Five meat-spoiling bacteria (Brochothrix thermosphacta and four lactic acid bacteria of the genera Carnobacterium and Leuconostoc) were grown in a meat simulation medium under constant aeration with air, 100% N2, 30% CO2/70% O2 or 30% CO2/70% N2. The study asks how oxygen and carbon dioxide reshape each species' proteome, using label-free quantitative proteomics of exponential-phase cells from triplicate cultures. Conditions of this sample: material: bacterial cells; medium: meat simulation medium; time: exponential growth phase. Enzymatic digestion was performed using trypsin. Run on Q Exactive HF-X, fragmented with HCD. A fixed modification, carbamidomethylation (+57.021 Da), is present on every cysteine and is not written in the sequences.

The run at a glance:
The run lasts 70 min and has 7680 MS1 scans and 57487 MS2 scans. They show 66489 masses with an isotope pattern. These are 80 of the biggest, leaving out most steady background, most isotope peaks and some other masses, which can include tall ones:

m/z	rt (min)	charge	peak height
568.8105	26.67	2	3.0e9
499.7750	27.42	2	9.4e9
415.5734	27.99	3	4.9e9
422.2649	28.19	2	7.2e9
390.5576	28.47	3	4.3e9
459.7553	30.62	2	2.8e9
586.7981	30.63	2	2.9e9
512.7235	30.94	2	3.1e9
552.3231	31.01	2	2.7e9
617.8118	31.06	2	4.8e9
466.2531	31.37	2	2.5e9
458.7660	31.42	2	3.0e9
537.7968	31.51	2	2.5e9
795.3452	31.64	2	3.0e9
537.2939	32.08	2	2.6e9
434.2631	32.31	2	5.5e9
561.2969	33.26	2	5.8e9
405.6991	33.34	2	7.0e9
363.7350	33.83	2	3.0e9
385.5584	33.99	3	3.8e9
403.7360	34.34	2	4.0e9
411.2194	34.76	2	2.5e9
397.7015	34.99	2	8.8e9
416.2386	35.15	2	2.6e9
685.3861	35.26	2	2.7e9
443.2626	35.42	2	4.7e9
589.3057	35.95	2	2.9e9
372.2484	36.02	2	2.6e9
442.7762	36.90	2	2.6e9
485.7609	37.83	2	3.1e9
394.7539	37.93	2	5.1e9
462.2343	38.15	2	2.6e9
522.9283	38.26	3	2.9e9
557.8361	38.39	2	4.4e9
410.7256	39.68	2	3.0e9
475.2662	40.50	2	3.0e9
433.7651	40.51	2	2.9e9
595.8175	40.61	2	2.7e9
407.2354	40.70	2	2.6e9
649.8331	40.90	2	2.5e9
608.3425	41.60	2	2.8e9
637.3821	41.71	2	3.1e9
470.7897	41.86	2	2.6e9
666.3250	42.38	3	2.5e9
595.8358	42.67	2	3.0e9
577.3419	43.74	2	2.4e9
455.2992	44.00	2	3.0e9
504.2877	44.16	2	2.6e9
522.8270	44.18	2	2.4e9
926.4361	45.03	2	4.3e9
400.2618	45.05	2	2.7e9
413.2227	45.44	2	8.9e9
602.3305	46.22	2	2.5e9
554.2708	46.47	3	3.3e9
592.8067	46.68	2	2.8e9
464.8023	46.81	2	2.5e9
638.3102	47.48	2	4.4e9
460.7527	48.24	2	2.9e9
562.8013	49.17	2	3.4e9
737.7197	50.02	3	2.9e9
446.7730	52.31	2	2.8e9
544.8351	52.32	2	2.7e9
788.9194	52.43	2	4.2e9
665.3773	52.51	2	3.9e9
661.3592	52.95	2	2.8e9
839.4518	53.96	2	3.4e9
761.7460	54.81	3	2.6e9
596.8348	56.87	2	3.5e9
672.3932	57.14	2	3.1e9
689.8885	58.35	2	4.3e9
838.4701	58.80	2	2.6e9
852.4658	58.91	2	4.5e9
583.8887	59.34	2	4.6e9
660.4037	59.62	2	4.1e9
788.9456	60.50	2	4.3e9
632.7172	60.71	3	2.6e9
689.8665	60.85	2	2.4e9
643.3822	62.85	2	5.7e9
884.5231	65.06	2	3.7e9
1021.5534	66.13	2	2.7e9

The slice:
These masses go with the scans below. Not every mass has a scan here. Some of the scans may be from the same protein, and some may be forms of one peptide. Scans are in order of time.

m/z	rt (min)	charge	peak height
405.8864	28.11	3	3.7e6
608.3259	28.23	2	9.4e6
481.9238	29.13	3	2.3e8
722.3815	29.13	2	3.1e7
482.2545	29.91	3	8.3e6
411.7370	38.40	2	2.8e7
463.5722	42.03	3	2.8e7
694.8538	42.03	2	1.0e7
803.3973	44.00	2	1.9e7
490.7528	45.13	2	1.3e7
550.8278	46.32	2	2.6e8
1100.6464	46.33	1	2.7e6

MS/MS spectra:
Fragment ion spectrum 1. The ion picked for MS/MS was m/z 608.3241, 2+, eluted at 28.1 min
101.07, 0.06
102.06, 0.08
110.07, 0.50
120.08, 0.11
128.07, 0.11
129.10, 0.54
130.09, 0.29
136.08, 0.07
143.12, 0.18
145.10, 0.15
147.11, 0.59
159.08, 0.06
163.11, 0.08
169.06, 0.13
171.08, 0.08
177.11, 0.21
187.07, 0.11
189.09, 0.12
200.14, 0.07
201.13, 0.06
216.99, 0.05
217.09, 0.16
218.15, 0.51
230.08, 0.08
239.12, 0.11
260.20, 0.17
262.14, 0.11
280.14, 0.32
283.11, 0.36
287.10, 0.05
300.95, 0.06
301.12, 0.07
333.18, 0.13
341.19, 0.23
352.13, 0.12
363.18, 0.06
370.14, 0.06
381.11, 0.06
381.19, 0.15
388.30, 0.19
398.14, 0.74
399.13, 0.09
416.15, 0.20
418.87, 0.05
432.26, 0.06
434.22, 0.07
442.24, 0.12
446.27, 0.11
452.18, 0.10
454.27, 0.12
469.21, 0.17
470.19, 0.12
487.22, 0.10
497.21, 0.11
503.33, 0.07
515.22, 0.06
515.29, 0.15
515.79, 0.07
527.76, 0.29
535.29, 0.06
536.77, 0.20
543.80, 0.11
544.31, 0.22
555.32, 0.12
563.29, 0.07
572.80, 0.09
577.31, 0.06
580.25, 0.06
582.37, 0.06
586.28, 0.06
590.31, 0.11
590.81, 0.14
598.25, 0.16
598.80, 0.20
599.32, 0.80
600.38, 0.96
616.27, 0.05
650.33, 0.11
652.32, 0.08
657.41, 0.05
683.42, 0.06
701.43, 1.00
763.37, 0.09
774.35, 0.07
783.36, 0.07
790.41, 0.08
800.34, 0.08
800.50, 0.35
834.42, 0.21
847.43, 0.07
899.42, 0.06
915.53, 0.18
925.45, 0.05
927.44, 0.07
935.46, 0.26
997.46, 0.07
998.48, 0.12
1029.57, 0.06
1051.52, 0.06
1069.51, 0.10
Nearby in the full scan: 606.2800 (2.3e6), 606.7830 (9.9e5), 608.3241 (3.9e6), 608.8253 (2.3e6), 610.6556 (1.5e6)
Peak identities: 147.11 [y(1) +K] | 260.20 [y(2) +L] | 388.30 [y(3) +K] | 503.33 [y(4) +D] | 600.38 [y(5) +P] | 701.43 [y(6) +T] | 800.50 [y(7) +V] | 915.53 [y(8) +D] | 1029.57 [y(9) +N] | 515.29 [y(9)^2] | 543.80 [y(10)^2 +G] | 187.07 [b(2) +EG] | 301.12 [b(3) +N] | 416.15 [b(4) +D] | 515.22 [b(5) +V] | 616.27 [b(6) +T] | 129.10 [y(1)-H2O] | 130.09 [y(1)-NH3] | 582.37 [y(5)-H2O] | 683.42 [y(6)-H2O] | 535.29 [y(10)-NH3^2] | 169.06 [b(2)-H2O] | 283.11 [b(3)-H2O] | 398.14 [b(4)-H2O] | 497.21 [b(5)-H2O] | 598.25 [b(6)-H2O] | 1051.52 [b(10)-H2O] | 102.06 [a(1)] | 159.08 [a(2)] | 487.22 [a(5)] | 599.32 [parent-H2O^2] | 201.13 [VT internal] | 230.08 [ND internal] | 287.10 [GND internal] | 341.19 [PDK internal] | 454.27 [PDKL internal]
Sequence: EGNDVTPDKLK (0.99)
Probable second peptide in the scan: AAHTAAEMVDAK (2+), giving 218.15 [y(2)] | 280.14 [b(3)] | 333.18 [y(3)] | 381.19 [b(4)] | 432.26 [y(4)] | 652.32 [b(7)] | 783.36 [b(8)] | 834.42 [y(8)] | 935.46 [y(9)] | 997.46 [b(10)]

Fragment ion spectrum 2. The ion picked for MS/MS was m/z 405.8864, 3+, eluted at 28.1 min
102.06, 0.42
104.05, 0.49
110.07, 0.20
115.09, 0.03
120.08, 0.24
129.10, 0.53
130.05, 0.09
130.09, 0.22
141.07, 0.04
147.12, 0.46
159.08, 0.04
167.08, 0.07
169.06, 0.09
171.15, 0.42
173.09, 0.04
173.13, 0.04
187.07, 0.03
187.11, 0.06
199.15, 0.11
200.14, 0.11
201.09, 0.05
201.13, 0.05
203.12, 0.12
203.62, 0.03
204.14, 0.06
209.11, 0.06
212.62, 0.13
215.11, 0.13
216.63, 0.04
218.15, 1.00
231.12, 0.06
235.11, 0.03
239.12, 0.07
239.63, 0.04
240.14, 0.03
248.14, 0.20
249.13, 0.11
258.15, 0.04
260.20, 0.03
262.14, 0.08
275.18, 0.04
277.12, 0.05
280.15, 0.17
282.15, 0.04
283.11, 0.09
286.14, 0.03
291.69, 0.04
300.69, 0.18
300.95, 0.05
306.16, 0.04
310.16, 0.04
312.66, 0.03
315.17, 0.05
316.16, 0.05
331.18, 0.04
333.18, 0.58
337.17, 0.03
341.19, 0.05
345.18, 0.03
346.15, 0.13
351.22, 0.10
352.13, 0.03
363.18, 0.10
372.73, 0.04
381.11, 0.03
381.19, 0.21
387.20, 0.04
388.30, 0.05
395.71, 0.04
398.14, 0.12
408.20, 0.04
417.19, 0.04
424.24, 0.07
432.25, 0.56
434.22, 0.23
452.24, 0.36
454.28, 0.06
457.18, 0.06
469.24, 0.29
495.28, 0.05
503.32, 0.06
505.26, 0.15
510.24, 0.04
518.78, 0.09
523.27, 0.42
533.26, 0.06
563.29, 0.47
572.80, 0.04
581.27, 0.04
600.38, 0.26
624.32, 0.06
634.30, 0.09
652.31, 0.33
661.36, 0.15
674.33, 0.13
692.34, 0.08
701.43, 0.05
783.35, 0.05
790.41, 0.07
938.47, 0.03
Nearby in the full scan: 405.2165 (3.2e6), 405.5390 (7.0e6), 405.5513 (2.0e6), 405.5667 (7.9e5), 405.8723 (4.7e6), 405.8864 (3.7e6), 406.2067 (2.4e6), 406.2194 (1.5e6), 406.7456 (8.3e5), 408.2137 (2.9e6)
The same neutral mass as scan 1, at another charge and at about the same time. Shared peaks include scan 1's b(2), y(1), y(2), y(3), y(4), y(5) and y(6).
Peak identities: 147.12 [y(1) +K] | 260.20 [y(2) +L] | 388.30 [y(3) +K] | 503.32 [y(4) +D] | 600.38 [y(5) +P] | 300.69 [y(5)^2] | 701.43 [y(6) +T] | 351.22 [y(6)^2] | 187.07 [b(2) +EG] | 129.10 [y(1)-H2O] | 130.09 [y(1)-NH3] | 291.69 [y(5)-H2O^2] | 169.06 [b(2)-H2O] | 283.11 [b(3)-H2O] | 398.14 [b(4)-H2O] | 102.06 [a(1)] | 159.08 [a(2)]
Sequence: EGNDVTPDKLK (0.99)
Probable second peptide in the scan: AAHTAAEMVDAK (3+), giving 218.15 [y(2)] | 280.15 [b(3)] | 333.18 [y(3)] | 381.19 [b(4)] | 432.25 [y(4)] | 452.24 [b(5)] | 523.27 [b(6)] | 563.29 [y(5)] | 652.31 [b(7)] | 692.34 [y(6)] | 783.35 [b(8)]

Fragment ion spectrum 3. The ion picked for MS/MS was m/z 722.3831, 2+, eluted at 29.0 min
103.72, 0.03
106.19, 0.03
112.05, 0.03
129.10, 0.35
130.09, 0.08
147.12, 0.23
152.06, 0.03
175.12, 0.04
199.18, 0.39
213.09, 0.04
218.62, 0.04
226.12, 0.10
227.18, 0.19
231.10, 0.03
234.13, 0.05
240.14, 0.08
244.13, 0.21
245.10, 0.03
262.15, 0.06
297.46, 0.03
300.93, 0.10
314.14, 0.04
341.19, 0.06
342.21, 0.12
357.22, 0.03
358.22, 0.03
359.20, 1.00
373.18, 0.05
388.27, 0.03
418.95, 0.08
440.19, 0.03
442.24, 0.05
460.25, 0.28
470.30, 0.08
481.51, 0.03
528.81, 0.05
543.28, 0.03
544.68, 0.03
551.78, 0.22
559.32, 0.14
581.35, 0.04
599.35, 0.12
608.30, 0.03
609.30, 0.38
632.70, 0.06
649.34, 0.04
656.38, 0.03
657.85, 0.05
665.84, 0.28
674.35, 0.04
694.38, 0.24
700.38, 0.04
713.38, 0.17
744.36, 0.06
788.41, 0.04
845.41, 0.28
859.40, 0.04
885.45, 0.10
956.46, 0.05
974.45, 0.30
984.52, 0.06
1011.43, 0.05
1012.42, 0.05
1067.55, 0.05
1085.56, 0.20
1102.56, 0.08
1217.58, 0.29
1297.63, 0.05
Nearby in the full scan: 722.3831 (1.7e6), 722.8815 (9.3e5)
Peak identities: 147.12 [y(1) +K] | 262.15 [y(2) +D] | 359.20 [y(3) +P] | 460.25 [y(4) +T] | 559.32 [y(5) +V] | 674.35 [y(6) +D] | 845.41 [y(8) +GN] | 974.45 [y(9) +E] | 1102.56 [y(10) +K] | 551.78 [y(10)^2] | 1217.58 [y(11) +D] | 609.30 [y(11)^2] | 665.84 [y(12)^2 +L] | 227.18 [b(2) +IL] | 342.21 [b(3) +D] | 470.30 [b(4) +K] | 599.35 [b(5) +E] | 656.38 [b(6) +G] | 885.45 [b(8) +ND] | 984.52 [b(9) +V] | 1085.56 [b(10) +T] | 543.28 [b(10)^2] | 1297.63 [b(12) +PD] | 129.10 [y(1)-H2O] | 130.09 [y(1)-NH3] | 244.13 [y(2)-H2O] | 341.19 [y(3)-H2O] | 442.24 [y(4)-H2O] | 956.46 [y(9)-H2O] | 581.35 [b(5)-H2O] | 1067.55 [b(10)-H2O] | 199.18 [a(2)] | 713.38 [parent-H2O^2] | 213.09 [PD internal] | 314.14 [TPD internal] | 357.22 [LDK internal]
Sequence: ILDKEGNDVTPDK (0.99)

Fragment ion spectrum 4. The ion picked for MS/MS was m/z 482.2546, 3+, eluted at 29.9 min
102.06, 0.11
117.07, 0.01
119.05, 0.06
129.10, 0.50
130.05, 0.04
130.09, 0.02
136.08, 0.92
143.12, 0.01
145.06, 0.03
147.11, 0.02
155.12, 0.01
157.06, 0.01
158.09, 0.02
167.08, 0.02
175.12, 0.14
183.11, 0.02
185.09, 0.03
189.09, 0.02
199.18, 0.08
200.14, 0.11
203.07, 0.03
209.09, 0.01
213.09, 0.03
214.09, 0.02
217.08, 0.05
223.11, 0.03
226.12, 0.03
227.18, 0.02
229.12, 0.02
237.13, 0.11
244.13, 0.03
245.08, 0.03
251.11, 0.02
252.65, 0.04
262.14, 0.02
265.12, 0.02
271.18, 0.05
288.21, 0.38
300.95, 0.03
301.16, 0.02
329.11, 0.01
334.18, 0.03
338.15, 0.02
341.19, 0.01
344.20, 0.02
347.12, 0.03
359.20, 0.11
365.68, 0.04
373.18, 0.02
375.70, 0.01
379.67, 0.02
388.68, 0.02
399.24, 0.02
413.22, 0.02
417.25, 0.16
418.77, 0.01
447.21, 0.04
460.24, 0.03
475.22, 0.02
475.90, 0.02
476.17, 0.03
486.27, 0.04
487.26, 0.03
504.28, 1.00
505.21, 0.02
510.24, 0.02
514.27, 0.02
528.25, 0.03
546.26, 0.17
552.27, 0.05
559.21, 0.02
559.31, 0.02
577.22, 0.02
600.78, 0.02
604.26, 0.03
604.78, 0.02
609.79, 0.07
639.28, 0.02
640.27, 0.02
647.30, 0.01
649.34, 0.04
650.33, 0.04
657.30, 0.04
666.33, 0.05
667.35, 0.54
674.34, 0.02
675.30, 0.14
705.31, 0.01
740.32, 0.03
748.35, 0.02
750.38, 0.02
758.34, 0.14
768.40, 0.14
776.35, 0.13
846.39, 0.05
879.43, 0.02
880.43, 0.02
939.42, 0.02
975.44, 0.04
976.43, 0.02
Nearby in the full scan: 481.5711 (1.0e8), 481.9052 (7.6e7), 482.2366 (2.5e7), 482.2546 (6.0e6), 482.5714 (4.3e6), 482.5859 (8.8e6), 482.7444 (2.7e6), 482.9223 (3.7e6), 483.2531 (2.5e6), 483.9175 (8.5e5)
Against scan 3, this peptide measures about 0.99 Da heavier. Shared peaks include that scan's b(2), y(1), y(2), y(3), y(4), y(5) and y(6). Shifted by that mass, divided by the ion's charge: that scan's y(8) to 846.39, y(9) to 975.44, y(10)^2 to 552.27, y(11)^2 to 609.79, y(12)^2 to 666.33.
Peak identities: 147.11 [y(1) +K] | 262.14 [y(2) +D] | 359.20 [y(3) +P] | 460.24 [y(4) +T] | 559.31 [y(5) +V] | 674.34 [y(6) +D] | 846.39 [y(8) +GN[Deamidated]] | 975.44 [y(9) +E] | 552.27 [y(10)^2 +K] | 609.79 [y(11)^2 +D] | 666.33 [y(12)^2 +L] | 227.18 [b(2) +IL] | 129.10 [y(1)-H2O] | 130.09 [y(1)-NH3] | 244.13 [y(2)-H2O] | 341.19 [y(3)-H2O] | 600.78 [y(11)-H2O^2] | 199.18 [a(2)] | 102.06 [imm. E]
Sequence: ILDKEGN[Deamidated]DVTPDK (0.90)

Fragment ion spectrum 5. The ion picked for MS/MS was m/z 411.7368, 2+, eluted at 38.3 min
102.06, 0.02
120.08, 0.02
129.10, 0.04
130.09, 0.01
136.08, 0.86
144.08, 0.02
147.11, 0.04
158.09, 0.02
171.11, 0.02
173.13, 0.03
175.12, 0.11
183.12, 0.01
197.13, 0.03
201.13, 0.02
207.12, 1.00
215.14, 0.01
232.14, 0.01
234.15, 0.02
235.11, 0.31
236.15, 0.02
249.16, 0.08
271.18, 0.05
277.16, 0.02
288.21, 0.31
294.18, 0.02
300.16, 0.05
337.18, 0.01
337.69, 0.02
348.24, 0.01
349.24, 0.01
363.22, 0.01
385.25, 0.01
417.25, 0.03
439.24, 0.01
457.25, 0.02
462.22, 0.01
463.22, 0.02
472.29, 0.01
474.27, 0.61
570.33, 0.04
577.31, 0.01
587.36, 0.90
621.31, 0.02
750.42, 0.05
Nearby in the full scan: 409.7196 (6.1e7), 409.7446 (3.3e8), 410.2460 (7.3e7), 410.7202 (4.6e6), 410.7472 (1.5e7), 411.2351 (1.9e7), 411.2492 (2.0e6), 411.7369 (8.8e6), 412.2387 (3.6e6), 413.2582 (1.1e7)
Peak identities: 175.12 [y(1) +R] | 288.21 [y(2) +I] | 417.25 [y(3) +E] | 474.27 [y(4) +G] | 587.36 [y(5) +L] | 294.18 [y(5)^2] | 750.42 [y(6) +Y] | 235.11 [b(2) +AY] | 158.09 [y(1)-NH3] | 271.18 [y(2)-NH3] | 457.25 [y(4)-NH3] | 570.33 [y(5)-NH3] | 207.12 [a(2)] | 171.11 [LG internal] | 249.16 [YL-CO internal] | 277.16 [YL internal] | 300.16 [LGE internal] | 463.22 [YLGE internal] | 102.06 [imm. E] | 136.08 [imm. Y]
Sequence: AYLGEIR via the M+1 peak (0.99)

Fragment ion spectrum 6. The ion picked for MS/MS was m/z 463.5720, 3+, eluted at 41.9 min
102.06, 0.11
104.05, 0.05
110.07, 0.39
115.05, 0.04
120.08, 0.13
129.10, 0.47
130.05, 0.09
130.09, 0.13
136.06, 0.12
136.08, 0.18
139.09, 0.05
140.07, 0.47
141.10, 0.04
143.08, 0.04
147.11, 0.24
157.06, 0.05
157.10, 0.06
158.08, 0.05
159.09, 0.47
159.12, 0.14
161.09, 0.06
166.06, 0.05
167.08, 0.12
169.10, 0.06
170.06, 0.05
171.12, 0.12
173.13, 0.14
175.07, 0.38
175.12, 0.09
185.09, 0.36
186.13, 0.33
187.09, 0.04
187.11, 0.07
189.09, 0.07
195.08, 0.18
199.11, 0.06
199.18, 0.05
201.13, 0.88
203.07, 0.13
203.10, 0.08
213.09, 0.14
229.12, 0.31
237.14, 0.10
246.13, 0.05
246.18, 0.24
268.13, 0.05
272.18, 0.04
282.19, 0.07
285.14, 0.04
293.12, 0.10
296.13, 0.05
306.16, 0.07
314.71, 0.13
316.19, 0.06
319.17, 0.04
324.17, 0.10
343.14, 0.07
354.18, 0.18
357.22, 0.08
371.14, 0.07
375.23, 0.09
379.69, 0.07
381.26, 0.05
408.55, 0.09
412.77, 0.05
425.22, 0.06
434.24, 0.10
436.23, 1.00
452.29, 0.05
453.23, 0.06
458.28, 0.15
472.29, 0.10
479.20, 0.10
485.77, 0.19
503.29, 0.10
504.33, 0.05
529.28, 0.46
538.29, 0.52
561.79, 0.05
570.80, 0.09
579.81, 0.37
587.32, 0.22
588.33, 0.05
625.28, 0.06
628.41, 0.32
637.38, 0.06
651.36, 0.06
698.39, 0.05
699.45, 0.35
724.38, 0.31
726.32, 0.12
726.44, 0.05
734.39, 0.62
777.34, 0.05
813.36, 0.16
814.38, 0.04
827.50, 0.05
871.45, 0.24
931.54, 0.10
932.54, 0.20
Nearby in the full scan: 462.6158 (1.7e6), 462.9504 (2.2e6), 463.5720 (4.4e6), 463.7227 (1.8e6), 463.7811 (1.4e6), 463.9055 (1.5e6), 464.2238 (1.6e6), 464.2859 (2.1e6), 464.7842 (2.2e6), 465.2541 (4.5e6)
Peak identities: 316.19 [y(3) +PSL] | 472.29 [y(4) +R] | 587.32 [y(5) +D] | 734.39 [y(6) +F] | 871.45 [y(7) +H] | 436.23 [y(7)^2] | 485.77 [y(8)^2 +V] | 529.28 [y(9)^2 +S] | 579.81 [y(10)^2 +T] | 201.13 [y(2)-H2O] | 570.80 [y(10)-H2O^2] | 213.09 [b(2)-H2O] | 102.06 [a(1)] | 203.10 [a(2)] | 306.16 [SVH-H2O internal] | 324.17 [SVH internal] | 425.22 [TSVH internal] | 110.07 [imm. H] | 120.08 [imm. F]
Sequence: ETTSVHFDRPSL (0.99)

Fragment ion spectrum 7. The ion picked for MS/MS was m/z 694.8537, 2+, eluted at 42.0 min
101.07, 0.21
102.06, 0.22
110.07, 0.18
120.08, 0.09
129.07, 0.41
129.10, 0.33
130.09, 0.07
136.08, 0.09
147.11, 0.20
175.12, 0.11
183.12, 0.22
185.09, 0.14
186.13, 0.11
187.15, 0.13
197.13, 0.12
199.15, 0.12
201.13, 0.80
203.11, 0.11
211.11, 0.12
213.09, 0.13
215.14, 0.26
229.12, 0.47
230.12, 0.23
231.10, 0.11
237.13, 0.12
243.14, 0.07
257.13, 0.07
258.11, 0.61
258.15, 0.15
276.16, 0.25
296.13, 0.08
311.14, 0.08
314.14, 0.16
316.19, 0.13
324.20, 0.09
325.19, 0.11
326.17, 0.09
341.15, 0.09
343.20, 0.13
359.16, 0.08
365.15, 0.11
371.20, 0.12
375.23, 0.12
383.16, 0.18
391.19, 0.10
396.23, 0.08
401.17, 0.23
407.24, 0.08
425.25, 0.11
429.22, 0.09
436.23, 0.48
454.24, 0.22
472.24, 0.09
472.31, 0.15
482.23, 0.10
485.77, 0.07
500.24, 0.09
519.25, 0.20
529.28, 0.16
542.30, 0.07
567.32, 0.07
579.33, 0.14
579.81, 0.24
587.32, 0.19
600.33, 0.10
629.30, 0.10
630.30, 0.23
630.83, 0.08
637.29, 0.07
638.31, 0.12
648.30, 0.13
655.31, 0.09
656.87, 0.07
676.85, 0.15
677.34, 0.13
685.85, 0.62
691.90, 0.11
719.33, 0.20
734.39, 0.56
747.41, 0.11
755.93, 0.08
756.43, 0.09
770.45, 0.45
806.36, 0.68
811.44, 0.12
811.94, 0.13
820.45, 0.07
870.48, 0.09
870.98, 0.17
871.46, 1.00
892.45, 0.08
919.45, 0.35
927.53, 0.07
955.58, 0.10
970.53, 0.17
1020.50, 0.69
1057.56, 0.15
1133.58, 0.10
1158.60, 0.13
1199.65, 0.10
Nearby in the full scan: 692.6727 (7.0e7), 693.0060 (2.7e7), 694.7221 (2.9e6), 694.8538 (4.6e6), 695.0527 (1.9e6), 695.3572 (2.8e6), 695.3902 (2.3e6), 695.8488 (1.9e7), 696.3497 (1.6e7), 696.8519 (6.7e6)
Same neutral mass as scan 6, at another charge and at about the same time. Shared peaks include scan 6's y(3), y(5), y(6), y(7), y(7)^2, y(8)^2, y(9)^2 and y(10)^2.
Peak identities: 316.19 [y(3) +PSL] | 587.32 [y(5) +DR] | 734.39 [y(6) +F] | 871.46 [y(7) +H] | 436.23 [y(7)^2] | 970.53 [y(8) +V] | 485.77 [y(8)^2] | 1057.56 [y(9) +S] | 529.28 [y(9)^2] | 1158.60 [y(10) +T] | 579.81 [y(10)^2] | 231.10 [b(2) +ET] | 655.31 [b(6)] | 629.30 [b(11)^2] | 201.13 [y(2)-H2O] | 213.09 [b(2)-H2O] | 314.14 [b(3)-H2O] | 401.17 [b(4)-H2O] | 500.24 [b(5)-H2O] | 102.06 [a(1)] | 203.11 [a(2)] | 685.85 [parent-H2O^2] | 110.07 [imm. H] | 120.08 [imm. F]
Sequence: ETTSVHFDRPSL (0.99)
Probable second peptide in the scan: GAEITISAEGADEK (2+), giving 129.07 [b(2)] | 147.11 [y(1)] | 258.11 [b(3)] | 276.16 [y(2)] | 371.20 [b(4)] | 391.19 [y(3)] | 472.24 [b(5)] | 519.25 [y(5)] | 648.30 [y(6)] | 719.33 [y(7)] | 806.36 [y(8)] | 919.45 [y(9)] | 1020.50 [y(10)] | 1133.58 [y(11)]

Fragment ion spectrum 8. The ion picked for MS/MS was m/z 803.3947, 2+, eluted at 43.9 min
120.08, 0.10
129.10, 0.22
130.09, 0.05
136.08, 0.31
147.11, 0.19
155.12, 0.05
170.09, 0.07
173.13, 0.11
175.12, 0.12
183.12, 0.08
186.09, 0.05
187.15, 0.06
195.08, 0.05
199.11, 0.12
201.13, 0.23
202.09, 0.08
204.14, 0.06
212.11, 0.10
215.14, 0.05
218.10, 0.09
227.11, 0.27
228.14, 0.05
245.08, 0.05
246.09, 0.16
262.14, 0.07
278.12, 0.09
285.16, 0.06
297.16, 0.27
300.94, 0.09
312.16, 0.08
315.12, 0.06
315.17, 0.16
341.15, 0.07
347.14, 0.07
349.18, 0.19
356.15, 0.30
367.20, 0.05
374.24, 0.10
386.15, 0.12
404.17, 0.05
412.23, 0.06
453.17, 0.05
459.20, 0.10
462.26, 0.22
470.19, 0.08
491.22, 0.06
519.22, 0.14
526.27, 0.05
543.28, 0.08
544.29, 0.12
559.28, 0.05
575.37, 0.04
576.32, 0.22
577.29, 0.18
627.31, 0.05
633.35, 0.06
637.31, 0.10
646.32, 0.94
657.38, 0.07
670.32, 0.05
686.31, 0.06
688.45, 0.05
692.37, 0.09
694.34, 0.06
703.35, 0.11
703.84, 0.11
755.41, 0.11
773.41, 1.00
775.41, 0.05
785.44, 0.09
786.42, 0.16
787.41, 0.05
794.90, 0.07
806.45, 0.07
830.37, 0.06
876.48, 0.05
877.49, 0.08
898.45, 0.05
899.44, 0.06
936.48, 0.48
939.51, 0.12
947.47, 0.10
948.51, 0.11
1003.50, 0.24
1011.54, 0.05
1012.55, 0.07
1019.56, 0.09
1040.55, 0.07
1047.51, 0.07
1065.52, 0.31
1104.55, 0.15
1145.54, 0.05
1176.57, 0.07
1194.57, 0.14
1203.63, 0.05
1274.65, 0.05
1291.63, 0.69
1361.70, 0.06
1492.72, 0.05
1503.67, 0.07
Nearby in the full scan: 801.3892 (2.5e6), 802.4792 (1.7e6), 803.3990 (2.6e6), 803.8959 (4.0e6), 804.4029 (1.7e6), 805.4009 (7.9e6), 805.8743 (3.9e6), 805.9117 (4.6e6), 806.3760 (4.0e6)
Peak identities: 147.11 [y(1) +K] | 262.14 [y(2) +D] | 349.18 [y(3) +S] | 462.26 [y(4) +L] | 577.29 [y(5) +D] | 773.41 [y(7) +PV] | 936.48 [y(8) +Y] | 1065.52 [y(9) +E] | 1194.57 [y(10) +E] | 1291.63 [y(11) +P] | 646.32 [y(11)^2] | 201.13 [b(2) +IS] | 315.17 [b(3) +N] | 670.32 [b(6) +PEE] | 129.10 [y(1)-H2O] | 130.09 [y(1)-NH3] | 559.28 [y(5)-H2O] | 755.41 [y(7)-H2O] | 1047.51 [y(9)-H2O] | 637.31 [y(11)-H2O^2] | 183.12 [b(2)-H2O] | 297.16 [b(3)-H2O] | 173.13 [a(2)] | 199.11 [PE-CO internal] | 202.09 [SN internal] | 212.11 [NP internal] | 227.11 [PE internal] | 312.16 [PVD internal] | 341.15 [NPE internal] | 356.15 [PEE internal] | 470.19 [NPEE internal] | 519.22 [PEEY internal] | 627.31 [PVDLSD internal] | 136.08 [imm. Y]
Sequence: ISNPEEYPVDLSDK (0.99)

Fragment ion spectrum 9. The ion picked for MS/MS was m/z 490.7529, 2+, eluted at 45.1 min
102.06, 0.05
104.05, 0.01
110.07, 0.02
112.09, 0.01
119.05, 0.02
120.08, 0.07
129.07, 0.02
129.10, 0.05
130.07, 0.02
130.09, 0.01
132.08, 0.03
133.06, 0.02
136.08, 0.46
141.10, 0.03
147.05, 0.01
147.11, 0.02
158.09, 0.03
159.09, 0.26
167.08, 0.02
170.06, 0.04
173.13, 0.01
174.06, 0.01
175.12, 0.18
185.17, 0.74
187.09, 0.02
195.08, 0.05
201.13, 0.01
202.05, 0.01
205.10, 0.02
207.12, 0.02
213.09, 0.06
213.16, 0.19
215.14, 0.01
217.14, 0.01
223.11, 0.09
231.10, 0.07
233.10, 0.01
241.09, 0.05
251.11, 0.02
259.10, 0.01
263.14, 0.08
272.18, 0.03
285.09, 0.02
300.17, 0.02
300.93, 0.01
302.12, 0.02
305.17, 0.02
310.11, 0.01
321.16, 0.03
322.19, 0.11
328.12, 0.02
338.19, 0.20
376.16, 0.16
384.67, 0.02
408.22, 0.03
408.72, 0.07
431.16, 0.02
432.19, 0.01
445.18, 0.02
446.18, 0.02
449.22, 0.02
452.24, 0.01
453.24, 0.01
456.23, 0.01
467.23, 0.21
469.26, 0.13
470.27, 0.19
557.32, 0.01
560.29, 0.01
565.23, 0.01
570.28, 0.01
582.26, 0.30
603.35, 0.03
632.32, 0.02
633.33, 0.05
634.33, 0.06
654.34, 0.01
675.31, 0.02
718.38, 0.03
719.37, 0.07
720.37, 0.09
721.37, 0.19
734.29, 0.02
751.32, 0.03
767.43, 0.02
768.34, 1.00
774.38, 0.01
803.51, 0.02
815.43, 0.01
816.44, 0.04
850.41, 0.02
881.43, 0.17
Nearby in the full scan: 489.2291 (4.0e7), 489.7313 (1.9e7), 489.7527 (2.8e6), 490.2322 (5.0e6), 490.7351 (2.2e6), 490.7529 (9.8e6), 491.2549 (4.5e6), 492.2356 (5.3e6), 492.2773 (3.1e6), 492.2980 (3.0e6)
Peak identities: 175.12 [y(1) +R] | 338.19 [y(2) +Y] | 467.23 [y(3) +E] | 582.26 [y(4) +D] | 768.34 [y(5) +W] | 384.67 [y(5)^2] | 881.43 [y(6) +L] | 213.16 [b(2) +VL] | 158.09 [y(1)-NH3] | 321.16 [y(2)-NH3] | 449.22 [y(3)-H2O] | 751.32 [y(5)-NH3] | 376.16 [y(5)-NH3^2] | 185.17 [a(2)] | 272.18 [LW-CO internal] | 300.17 [LW internal] | 302.12 [WD internal] | 431.16 [WDE internal] | 102.06 [imm. E] | 112.09 [imm. R-NH3] | 136.08 [imm. Y] | 159.09 [imm. W]
Sequence: VLWDEYR (0.99)

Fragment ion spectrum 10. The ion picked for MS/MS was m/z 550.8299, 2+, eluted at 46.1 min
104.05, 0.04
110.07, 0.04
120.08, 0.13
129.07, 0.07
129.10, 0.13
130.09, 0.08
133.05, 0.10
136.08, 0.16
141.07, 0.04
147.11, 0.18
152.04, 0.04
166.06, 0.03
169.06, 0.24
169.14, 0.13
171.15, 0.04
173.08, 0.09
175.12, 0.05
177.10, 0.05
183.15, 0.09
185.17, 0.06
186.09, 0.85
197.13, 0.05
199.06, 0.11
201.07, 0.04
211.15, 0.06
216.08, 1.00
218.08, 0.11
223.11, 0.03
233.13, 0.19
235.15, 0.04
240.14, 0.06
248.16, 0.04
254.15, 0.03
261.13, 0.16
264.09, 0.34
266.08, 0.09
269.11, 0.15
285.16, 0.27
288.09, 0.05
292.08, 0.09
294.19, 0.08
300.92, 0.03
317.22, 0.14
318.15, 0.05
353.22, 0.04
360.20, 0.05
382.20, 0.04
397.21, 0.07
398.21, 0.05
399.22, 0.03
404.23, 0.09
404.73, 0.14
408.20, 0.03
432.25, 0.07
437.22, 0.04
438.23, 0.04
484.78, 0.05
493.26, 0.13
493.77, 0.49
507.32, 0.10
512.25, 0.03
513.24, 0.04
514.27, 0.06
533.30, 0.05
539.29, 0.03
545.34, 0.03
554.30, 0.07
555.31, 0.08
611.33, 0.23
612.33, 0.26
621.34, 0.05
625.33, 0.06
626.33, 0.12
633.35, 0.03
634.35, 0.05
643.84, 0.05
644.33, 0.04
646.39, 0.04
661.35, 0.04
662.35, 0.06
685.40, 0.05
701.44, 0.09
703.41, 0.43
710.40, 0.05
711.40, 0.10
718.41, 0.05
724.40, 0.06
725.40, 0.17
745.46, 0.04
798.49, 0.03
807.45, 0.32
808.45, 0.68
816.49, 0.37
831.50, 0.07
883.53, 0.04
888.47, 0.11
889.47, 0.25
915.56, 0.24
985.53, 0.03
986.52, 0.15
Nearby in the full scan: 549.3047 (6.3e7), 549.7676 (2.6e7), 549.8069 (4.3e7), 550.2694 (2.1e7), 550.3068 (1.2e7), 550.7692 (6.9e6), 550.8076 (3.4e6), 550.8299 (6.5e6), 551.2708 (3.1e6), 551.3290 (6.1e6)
Peak identities: 147.11 [y(1) +K] | 317.22 [y(3) +GL] | 432.25 [y(4) +D] | 545.34 [y(5) +I] | 646.39 [y(6) +T] | 703.41 [y(7) +G] | 816.49 [y(8) +L] | 915.56 [y(9) +V] | 186.09 [b(2) +GQ] | 285.16 [b(3) +V] | 129.10 [y(1)-H2O] | 130.09 [y(1)-NH3] | 685.40 [y(7)-H2O] | 798.49 [y(8)-H2O] | 169.06 [b(2)-NH3] | 539.29 [b(6)-NH3]
Sequence: GQVLGTIDGLK (0.99)

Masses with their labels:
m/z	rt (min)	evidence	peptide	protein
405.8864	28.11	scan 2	EGNDVTPDKLK	UPF0291 protein BTBSAS_100005 (A0A1D2LT98)
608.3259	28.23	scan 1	EGNDVTPDKLK	UPF0291 protein BTBSAS_100005 (A0A1D2LT98)
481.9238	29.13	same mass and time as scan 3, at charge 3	ILDKEGNDVTPDK	UPF0291 protein BTBSAS_100005 (A0A1D2LT98)
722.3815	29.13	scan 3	ILDKEGNDVTPDK	UPF0291 protein BTBSAS_100005 (A0A1D2LT98)
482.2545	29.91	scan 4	ILDKEGN[Deamidated]DVTPDK	UPF0291 protein BTBSAS_100005 (A0A1D2LT98)
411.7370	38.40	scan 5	AYLGEIR via the M+1 peak	UPF0291 protein BTBSAS_100005 (A0A1D2LT98)
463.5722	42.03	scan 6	ETTSVHFDRPSL	Nicotinate phosphoribosyltransferase (A0A1D2LI65)
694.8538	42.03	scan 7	ETTSVHFDRPSL	Nicotinate phosphoribosyltransferase (A0A1D2LI65)
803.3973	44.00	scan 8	ISNPEEYPVDLSDK	Nicotinate phosphoribosyltransferase (A0A1D2LI65)
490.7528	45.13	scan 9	VLWDEYR	Nicotinate phosphoribosyltransferase (A0A1D2LI65)
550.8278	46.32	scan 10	GQVLGTIDGLK	UPF0291 protein BTBSAS_100005 (A0A1D2LT98)
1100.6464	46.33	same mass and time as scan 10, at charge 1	GQVLGTIDGLK	UPF0291 protein BTBSAS_100005 (A0A1D2LT98)

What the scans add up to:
- Scans 1, 2, 3, 4, 5 and 10: 4 peptides of UPF0291 protein BTBSAS_100005 (BTBSAS_100005, A0A1D2LT98). These scans cover residues 34-66 of its 86 residues.
- Scans 6, 7, 8 and 9: 3 peptides of Nicotinate phosphoribosyltransferase (CNY62_01005, A0A1D2LI65). These scans cover residues 447-453, 455-468 and 486-497 of its 497 residues.